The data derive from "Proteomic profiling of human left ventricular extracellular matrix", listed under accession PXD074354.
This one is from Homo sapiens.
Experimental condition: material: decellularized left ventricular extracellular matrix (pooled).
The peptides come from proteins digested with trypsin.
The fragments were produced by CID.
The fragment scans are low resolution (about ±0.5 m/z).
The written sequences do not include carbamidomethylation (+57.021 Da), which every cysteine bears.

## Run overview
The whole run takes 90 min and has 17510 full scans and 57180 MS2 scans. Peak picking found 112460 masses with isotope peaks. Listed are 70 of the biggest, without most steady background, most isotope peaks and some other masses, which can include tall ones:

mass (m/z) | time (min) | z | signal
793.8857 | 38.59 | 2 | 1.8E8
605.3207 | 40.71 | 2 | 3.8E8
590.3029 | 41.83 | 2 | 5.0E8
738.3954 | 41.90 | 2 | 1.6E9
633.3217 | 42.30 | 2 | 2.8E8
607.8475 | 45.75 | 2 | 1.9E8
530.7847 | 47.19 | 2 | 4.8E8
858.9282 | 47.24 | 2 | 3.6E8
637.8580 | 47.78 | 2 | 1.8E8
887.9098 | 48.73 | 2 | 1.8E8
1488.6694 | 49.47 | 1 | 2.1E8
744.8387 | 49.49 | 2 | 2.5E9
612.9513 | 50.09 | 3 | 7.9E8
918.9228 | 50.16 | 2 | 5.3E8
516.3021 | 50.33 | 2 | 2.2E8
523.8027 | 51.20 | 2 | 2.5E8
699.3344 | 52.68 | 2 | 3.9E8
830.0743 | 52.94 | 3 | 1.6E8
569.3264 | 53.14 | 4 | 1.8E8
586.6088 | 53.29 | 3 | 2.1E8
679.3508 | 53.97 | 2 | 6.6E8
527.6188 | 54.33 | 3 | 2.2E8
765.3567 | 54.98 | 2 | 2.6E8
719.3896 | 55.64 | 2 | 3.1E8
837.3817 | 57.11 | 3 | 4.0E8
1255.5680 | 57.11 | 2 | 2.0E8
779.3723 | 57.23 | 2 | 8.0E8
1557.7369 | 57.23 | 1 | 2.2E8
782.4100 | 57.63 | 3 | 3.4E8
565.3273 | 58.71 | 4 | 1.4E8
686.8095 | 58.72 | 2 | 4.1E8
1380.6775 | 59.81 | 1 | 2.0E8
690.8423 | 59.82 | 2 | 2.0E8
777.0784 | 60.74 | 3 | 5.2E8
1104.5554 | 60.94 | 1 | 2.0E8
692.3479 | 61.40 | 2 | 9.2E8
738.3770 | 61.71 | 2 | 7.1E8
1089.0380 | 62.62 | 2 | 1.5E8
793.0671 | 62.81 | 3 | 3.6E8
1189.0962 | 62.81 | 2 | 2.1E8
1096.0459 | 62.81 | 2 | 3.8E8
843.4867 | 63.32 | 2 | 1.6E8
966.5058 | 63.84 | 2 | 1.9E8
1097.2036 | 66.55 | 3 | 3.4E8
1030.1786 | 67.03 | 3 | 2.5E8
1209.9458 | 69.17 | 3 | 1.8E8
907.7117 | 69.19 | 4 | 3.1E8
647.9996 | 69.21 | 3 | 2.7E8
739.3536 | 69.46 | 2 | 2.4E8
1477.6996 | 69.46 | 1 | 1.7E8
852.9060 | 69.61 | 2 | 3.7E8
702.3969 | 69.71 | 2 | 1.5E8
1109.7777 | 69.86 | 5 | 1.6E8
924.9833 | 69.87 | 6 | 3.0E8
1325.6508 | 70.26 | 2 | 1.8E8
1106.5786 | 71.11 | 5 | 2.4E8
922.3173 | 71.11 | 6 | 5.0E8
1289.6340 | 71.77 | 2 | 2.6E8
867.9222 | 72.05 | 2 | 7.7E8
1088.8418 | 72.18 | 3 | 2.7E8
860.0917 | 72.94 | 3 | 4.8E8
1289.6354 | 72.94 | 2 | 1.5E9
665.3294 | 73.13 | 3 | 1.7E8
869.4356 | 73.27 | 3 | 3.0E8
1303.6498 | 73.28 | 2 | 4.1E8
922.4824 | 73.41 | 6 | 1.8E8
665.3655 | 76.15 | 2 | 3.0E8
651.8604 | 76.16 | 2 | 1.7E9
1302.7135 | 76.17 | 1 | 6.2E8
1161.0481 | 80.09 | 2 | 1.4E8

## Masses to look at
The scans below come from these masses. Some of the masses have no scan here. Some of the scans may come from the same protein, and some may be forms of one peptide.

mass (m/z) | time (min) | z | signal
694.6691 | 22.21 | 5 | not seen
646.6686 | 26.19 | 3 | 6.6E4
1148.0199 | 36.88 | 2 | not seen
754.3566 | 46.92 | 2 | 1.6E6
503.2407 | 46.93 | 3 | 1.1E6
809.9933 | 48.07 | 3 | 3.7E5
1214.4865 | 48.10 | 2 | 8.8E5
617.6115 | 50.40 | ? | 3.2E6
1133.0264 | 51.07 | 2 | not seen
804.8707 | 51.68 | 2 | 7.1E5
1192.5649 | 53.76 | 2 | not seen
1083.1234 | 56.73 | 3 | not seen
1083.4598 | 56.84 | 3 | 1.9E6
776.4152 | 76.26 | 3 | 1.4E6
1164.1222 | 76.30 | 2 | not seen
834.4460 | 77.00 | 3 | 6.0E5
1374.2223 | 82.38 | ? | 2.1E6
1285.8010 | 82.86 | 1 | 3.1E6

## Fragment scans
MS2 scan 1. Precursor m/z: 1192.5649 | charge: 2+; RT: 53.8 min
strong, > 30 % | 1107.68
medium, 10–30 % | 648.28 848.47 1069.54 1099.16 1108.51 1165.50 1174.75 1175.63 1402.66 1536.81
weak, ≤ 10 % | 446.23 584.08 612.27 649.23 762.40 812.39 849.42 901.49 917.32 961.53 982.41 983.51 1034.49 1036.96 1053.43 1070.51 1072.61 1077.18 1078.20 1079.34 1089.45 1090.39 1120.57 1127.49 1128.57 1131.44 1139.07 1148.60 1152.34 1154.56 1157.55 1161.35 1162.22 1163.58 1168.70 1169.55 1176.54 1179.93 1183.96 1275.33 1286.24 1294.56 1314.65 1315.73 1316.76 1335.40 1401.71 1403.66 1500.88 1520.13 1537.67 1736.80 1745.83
Proposed peptide: VAPQQDDLDSPQQ[+0.9840]ISISN[+0.9840]AEAR (40%); VAPQQDDLDSPQ[+0.9840]QISISN[+0.9840]AEAR (35%)
The doubt is over which residue is modified.
From: Laminin subunit alpha-2 (LAMA2, P24043), if the peptide is right
Annotated peaks under the best match: 446.23: y4, 648.28: y6, 649.23: y6 13C, 848.47: y8, 961.53: y9, 982.41: b9, 983.51: b9 13C, 1069.54: b10, 1070.51: b10 13C, 1072.61: y10-H2O, 1107.68: y20^2, 1148.60: b11-H2O, 1294.56: b12, 1402.66: y13, 1403.66: y13 13C, 1536.81: b14, 1537.67: b14 13C, 1736.80: b16, 1745.83: y16

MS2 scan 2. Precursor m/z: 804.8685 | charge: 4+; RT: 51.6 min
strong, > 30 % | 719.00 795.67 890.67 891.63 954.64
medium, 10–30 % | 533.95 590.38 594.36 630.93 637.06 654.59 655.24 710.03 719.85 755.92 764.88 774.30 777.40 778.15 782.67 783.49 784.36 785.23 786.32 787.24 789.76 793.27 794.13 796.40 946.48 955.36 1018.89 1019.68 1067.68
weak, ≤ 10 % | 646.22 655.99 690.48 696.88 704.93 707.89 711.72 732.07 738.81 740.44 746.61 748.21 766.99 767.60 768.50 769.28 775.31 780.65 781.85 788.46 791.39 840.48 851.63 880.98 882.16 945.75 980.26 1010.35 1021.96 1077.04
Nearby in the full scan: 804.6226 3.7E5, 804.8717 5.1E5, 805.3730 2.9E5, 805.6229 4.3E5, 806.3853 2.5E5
Proposed peptide: NLHM[+15.9949]AEAPADLEQPTSSFHVGTCFANAQR as its M+1 isotope (40%); N[+0.9840]LHM[+15.9949]AEAPADLEQPTSSFHVGTCFANAQR (5%)
From: Laminin subunit alpha-2 (LAMA2, P24043), if the peptide is right
Annotated peaks under the best match: 533.95: b10^2, 590.38: b11^2, 719.00: b13^2, 767.60: b14^2, 783.49: b7, 784.36: b7 13C, 791.39: y14^2, 890.67: y16^2, 954.64: y17^2, 1018.89: y18^2

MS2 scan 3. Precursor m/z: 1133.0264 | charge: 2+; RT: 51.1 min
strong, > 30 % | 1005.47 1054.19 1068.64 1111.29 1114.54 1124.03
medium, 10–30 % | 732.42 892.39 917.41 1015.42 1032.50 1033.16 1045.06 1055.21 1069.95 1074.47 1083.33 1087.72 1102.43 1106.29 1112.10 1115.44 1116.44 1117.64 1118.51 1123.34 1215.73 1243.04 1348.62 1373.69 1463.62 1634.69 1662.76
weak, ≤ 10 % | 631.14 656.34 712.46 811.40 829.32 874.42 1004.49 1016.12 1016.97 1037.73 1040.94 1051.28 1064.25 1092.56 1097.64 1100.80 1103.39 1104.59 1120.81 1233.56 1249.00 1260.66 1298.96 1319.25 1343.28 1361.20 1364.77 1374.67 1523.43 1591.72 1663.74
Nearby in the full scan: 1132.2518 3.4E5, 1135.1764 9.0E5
Proposed peptide: TGPPSYAKDDEVICTSFYSK (99%)
From: Laminin subunit alpha-2 (LAMA2, P24043)
Annotated peaks: 656.34: b7-H2O, 732.42: y6 or y12^2, 874.42: y7-H2O, 892.39: y7, 917.41: b9, 1004.49: a10, 1005.47: y8, 1015.42: b10-NH3, 1032.50: b10, 1054.19: y18^2, 1124.03: parent-H2O^2, 1233.56: y10, 1260.66: b12, 1348.62: y11, 1373.69: b13, 1374.67: b13 13C, 1463.62: y12, 1591.72: y13, 1634.69: b15, 1662.76: y14, 1663.74: y14 13C

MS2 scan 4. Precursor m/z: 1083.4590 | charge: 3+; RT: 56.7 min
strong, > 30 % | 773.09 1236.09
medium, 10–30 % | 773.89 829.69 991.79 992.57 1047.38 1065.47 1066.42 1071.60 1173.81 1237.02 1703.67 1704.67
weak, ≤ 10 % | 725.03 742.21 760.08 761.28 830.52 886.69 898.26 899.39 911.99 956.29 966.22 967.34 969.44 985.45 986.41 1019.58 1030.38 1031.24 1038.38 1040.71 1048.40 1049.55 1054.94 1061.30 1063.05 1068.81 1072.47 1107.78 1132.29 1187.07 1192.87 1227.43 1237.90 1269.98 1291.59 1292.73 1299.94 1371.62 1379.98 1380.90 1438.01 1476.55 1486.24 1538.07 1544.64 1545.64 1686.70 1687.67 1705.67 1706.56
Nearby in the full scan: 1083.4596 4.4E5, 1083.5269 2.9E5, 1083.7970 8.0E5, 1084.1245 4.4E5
Proposed peptide: GTSEDCQPCACPLN[+0.9840]IPSNNFSPTCHLDR (70%); GTSEDCQPCACPLNIPSNN[+0.9840]FSPTCHLDR (15%); GTSEDCQPCACPLNIPSN[+0.9840]NFSPTCHLDR (10%)
The doubt is over which residue is modified.
From: Laminin subunit alpha-2 (LAMA2, P24043)
Annotated peaks under the best match: 761.28: b7-NH3, 773.09: y13^2, 829.69: y14^2, 985.45: y8, 986.41: y8 13C, 991.79: y17^2, 1236.09: y21^2, 1476.55: b13, 1544.64: y13, 1545.64: y26^2, 1686.70: b15-H2O, 1704.67: b15, 1705.67: b15 13C

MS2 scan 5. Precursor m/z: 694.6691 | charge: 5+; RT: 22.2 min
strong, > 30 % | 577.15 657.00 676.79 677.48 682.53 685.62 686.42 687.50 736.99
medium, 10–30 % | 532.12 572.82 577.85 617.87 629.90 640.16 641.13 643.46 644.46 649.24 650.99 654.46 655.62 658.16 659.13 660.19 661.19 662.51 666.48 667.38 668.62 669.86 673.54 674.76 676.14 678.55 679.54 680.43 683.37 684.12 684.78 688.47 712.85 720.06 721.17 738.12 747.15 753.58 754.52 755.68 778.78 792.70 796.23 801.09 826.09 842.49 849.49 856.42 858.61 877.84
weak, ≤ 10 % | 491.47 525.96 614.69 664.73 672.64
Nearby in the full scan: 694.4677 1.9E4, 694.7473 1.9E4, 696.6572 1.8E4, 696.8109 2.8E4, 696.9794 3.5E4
Proposed peptide: unidentified

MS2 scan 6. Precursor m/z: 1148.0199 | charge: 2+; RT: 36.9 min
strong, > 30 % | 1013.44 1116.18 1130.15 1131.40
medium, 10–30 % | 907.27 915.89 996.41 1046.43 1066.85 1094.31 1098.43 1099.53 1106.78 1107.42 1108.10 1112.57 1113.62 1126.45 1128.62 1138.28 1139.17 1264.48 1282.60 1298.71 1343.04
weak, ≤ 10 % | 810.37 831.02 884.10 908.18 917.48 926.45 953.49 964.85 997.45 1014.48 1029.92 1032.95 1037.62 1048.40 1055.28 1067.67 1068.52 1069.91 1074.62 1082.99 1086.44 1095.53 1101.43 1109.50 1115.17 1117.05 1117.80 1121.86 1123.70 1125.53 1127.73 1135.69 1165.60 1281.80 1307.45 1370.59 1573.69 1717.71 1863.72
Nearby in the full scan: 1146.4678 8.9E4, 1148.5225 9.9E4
Proposed peptide: VSYDLGSGM[+15.9949]ASVVSNQNHNDGK (99%)
From: Laminin subunit alpha-2 (LAMA2, P24043)
Annotated peaks: 831.02: y16^2, 915.89: y18^2, 996.41: y9-NH3, 1013.44: y9, 1014.48: y9 13C, 1055.28: y20^2, 1098.43: y21^2, 1112.57: y10, 1113.62: y10 13C, 1139.17: parent-H2O^2, 1165.60: b12-H2O, 1264.48: b13-H2O, 1282.60: b13, 1298.71: y12, 1573.69: y15, 1717.71: y17

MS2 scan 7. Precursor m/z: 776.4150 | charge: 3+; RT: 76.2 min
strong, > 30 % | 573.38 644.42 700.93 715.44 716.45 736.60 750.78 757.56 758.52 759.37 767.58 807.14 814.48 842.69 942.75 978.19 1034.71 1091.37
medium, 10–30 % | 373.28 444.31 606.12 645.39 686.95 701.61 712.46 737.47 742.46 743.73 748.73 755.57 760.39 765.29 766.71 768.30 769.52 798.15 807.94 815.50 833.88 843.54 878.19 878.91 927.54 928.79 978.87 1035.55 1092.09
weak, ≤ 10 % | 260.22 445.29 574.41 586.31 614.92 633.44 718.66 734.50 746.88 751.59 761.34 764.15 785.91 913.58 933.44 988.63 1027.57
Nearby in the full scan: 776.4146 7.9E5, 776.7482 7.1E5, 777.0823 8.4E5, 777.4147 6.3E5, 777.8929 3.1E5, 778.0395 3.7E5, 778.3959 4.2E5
Proposed peptide: NLETQKEIAEDELVAAEALLK (99%)
From: Laminin subunit alpha-2 (LAMA2, P24043)
Annotated peaks: 260.22: y2, 373.28: y3, 444.31: y4, 573.38: y5, 574.41: y5 13C, 586.31: b5 or y11^2, 644.42: y6, 645.39: y6 13C, 700.93: b12^2 or y19^3, 715.44: y7, 716.45: y7 13C, 757.56: b13^2, 807.14: b14^2, 814.48: y8, 815.50: y8 13C, 842.69: b15^2, 878.19: b16^2, 927.54: y9, 942.75: b17^2, 978.19: b18^2, 1027.57: b9, 1034.71: b19^2, 1091.37: b20^2

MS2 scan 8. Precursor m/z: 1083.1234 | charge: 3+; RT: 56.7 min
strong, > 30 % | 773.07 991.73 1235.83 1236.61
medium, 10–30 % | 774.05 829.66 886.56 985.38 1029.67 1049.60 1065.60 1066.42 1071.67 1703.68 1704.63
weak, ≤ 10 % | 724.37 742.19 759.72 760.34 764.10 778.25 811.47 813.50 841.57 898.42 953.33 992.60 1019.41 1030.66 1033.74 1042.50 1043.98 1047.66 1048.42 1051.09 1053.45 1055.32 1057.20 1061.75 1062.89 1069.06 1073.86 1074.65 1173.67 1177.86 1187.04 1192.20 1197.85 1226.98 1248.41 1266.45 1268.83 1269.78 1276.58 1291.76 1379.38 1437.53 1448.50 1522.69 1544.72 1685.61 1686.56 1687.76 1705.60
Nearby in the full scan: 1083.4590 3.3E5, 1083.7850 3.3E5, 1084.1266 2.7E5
Proposed peptide: GTSEDCQPCACPLNIPSNNFSPTCHLDR (90%)
From: Laminin subunit alpha-2 (LAMA2, P24043)
Annotated peaks: 724.37: y12^2, 760.34: b7-H2O, 773.07: y13^2, 778.25: b7, 829.66: y14^2, 886.56: y15^2, 898.42: y7, 985.38: y8, 991.73: y17^2, 1049.60: b19-H2O^2, 1071.67: y18^2, 1187.04: y20^2, 1235.83: y21^2, 1248.41: b11-H2O, 1266.45: b11, 1544.72: y13, 1703.68: b15, 1704.63: b15 13C

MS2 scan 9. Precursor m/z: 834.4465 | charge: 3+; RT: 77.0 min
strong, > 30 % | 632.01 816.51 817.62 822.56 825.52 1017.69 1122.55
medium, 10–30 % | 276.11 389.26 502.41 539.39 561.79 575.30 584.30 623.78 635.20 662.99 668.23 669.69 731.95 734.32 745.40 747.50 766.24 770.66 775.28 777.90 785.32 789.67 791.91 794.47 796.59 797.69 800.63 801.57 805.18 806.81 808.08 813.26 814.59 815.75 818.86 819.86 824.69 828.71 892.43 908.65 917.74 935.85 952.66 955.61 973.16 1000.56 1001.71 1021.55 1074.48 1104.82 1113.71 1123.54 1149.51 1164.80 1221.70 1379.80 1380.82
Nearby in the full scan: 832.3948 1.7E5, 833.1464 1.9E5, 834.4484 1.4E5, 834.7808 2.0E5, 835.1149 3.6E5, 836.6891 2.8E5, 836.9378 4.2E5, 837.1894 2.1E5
Proposed peptide: LIQLAEGNLNTLVTEM[+15.9949]NELLTR (99%)
From: Laminin subunit alpha-2 (LAMA2, P24043)
Annotated peaks: 276.11: y2, 389.26: y3, 502.41: y4, 539.39: b5, 561.79: y9^2, 584.30: b11^2, 632.01: b12-H2O^2, 668.23: y11^2 or b6, 731.95: b14-H2O^2, 745.40: y6, 775.28: y13^2, 796.59: b15-H2O^2, 828.71: parent-H2O^3, 892.43: y7, 917.74: y16^2, 952.66: b9, 1000.56: b18^2, 1017.69: y18^2, 1021.55: y8, 1074.48: y19^2, 1113.71: b20^2, 1122.55: y9, 1123.54: y9 13C, 1221.70: y10, 1379.80: b13, 1380.82: b13 13C

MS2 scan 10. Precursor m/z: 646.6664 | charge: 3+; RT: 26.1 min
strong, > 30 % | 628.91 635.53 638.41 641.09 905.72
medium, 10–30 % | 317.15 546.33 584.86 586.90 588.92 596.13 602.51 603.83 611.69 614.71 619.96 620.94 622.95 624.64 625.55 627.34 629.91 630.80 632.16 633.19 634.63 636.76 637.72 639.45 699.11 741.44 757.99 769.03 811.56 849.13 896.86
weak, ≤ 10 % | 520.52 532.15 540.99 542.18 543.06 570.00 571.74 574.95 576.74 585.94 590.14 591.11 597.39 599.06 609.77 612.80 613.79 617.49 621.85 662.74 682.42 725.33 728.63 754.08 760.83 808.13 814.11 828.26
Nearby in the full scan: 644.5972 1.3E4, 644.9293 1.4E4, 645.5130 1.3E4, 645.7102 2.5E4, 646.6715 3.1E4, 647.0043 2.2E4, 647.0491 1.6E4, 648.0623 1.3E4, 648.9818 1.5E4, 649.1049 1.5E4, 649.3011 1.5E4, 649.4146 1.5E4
Proposed peptide: KLANDVKENEDHLN[+0.9840]GLK (95%)
From: Laminin subunit alpha-2 (LAMA2, P24043)
Annotated peaks: 317.15: y3, 542.18: b5, 628.91: b11^2, 682.42: y6, 699.11: y12^2, 754.08: b13^2, 811.56: b14^2, 849.13: y15^2, 905.72: y16^2

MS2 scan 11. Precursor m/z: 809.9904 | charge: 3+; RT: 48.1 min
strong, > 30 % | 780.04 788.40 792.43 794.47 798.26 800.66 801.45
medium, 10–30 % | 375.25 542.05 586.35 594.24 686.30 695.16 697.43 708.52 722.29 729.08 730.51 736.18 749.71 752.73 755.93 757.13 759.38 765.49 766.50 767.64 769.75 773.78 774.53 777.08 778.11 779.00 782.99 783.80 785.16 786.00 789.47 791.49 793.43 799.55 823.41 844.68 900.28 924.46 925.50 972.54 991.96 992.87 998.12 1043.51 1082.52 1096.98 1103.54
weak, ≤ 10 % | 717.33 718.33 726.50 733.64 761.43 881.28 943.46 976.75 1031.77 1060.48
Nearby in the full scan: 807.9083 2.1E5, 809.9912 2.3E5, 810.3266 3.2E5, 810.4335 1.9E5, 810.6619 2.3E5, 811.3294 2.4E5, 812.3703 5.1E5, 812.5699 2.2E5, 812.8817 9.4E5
Proposed peptide: NPLGCSSCYCFGTTTQCSEAK (90%)
From: Laminin subunit alpha-2 (LAMA2, P24043)
Annotated peaks: 542.05: y10^2 or b5, 594.24: y5, 722.29: y6, 752.73: b13^2, 777.08: y13^2, 794.47: b14-H2O^2, 823.41: y7, 900.28: y15^2, 924.46: y8, 998.12: b17^2, 1082.52: y10

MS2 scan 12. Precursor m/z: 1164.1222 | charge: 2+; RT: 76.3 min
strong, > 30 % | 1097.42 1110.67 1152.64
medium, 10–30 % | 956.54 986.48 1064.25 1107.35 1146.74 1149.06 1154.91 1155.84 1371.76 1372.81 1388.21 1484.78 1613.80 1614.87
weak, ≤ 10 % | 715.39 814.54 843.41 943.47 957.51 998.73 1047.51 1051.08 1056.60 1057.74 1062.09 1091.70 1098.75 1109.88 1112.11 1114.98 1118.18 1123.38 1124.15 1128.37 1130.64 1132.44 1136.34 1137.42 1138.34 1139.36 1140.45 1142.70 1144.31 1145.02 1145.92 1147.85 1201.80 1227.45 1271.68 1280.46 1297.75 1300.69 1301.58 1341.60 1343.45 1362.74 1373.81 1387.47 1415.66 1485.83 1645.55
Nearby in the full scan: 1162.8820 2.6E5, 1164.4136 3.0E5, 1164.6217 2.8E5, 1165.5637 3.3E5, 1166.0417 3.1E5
Proposed peptide: NLETQKEIAEDELVAAEALLK (90%)
From: Laminin subunit alpha-2 (LAMA2, P24043)
Annotated peaks: 715.39: y7, 814.54: y8, 843.41: b7, 956.54: b8, 957.51: b8 13C, 1056.60: y10, 1107.35: y20^2, 1154.91: parent-H2O^2, 1271.68: b11, 1300.69: y12, 1301.58: y12 13C, 1371.76: y13, 1372.81: y13 13C, 1484.78: y14, 1485.83: y14 13C, 1613.80: y15, 1614.87: y15 13C

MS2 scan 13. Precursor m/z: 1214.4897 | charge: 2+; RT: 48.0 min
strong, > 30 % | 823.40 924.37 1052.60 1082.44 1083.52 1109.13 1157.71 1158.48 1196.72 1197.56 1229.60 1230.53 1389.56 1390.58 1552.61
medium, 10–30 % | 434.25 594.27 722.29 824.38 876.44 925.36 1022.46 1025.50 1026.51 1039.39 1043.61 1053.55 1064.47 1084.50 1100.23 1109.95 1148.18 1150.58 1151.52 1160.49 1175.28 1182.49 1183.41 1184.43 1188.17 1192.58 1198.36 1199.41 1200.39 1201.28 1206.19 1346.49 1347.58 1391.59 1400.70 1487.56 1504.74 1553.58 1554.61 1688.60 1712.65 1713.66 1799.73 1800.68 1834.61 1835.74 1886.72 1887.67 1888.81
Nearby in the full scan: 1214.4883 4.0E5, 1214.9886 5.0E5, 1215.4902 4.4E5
Same neutral mass as scan 11, at another charge and at about the same time. Shared peaks include scan 11's y5, y6, y7, y8 and y10.
Proposed peptide: NPLGCSSCYCFGTTTQCSEAK (99%)
From: Laminin subunit alpha-2 (LAMA2, P24043)
Annotated peaks: 434.25: y4, 594.27: y5, 722.29: y6, 823.40: y7, 824.38: y7 13C, 876.44: b8, 924.37: y8, 925.36: y8 13C, 1022.46: b9-NH3, 1025.50: y9, 1026.51: y9 13C, 1039.39: b9, 1052.60: y18^2, 1064.47: y10-H2O, 1082.44: y10, 1083.52: y10 13C, 1109.13: y19^2, 1157.71: y20^2, 1182.49: b10-NH3, 1183.41: b10-NH3 13C, 1199.41: b10, 1200.39: b10 13C, 1229.60: y11, 1230.53: y11 13C, 1346.49: b11, 1347.58: b11 13C, 1389.56: y12, 1390.58: y12 13C, 1487.56: b13-NH3, 1552.61: y13, 1553.58: y13 13C, 1688.60: b15-H2O, 1712.65: y14, 1713.66: y14 13C, 1799.73: y15, 1800.68: y15 13C, 1834.61: b16, 1835.74: b16 13C, 1886.72: y16, 1887.67: y16 13C

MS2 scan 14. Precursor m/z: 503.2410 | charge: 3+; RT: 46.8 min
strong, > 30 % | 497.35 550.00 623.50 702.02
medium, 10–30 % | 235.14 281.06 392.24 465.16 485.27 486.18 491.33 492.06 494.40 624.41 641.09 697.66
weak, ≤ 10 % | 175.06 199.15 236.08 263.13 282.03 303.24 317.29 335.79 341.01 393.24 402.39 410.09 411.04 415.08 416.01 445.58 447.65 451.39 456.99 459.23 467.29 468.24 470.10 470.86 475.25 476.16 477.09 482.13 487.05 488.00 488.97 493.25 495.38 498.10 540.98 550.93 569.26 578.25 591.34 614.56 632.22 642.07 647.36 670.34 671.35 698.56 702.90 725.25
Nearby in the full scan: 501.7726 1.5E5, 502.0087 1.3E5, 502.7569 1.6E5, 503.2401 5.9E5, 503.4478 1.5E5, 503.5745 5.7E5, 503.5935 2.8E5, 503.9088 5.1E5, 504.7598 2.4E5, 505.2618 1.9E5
Proposed peptide: DFM[+15.9949]SVELTDGHIK (99%)
From: Laminin subunit alpha-2 (LAMA2, P24043)
Annotated peaks: 235.14: a2, 263.13: b2, 392.24: y7^2 or b3-H2O, 410.09: b3, 465.16: y12^3, 550.00: y10^2, 569.26: y5, 623.50: y11^2, 670.34: y6, 671.35: y6 13C, 725.25: b6

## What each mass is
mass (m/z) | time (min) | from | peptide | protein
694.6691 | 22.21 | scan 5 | unlabelled | -
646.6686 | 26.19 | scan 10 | KLANDVKENEDHLN[+0.9840]GLK | LAMA2
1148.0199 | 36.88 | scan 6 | VSYDLGSGM[+15.9949]ASVVSNQNHNDGK | LAMA2
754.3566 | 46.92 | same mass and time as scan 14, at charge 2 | DFM[+15.9949]SVELTDGHIK | LAMA2
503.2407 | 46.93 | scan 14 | DFM[+15.9949]SVELTDGHIK | LAMA2
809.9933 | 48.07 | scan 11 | NPLGCSSCYCFGTTTQCSEAK | LAMA2
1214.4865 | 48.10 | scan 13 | NPLGCSSCYCFGTTTQCSEAK | LAMA2
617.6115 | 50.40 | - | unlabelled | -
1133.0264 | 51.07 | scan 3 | TGPPSYAKDDEVICTSFYSK | LAMA2
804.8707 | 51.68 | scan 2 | NLHM[+15.9949]AEAPADLEQPTSSFHVGTCFANAQR as its M+1 isotope (only a guess) | LAMA2, if the peptide is right
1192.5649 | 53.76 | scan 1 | VAPQQDDLDSPQQ[+0.9840]ISISN[+0.9840]AEAR (only a guess) | LAMA2, if the peptide is right
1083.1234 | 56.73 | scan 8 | GTSEDCQPCACPLNIPSNNFSPTCHLDR | LAMA2
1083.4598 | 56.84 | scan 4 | GTSEDCQPCACPLN[+0.9840]IPSNNFSPTCHLDR (site uncertain) | LAMA2
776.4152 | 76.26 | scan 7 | NLETQKEIAEDELVAAEALLK | LAMA2
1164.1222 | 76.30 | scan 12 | NLETQKEIAEDELVAAEALLK | LAMA2
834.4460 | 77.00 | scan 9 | LIQLAEGNLNTLVTEM[+15.9949]NELLTR | LAMA2
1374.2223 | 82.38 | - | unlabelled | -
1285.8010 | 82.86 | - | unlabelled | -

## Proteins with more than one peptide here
- Scans 3, 4, 6, 7, 8, 9, 10, 11, 12, 13 and 14: 8 peptides of Laminin subunit alpha-2 (LAMA2, P24043). These scans cover residues 186-205, 799-826, 1159-1179, 1632-1653, 1732-1752, 1983-1999 and 2387-2421 of its 3122 residues. Scans 1 and 2 may belong here too.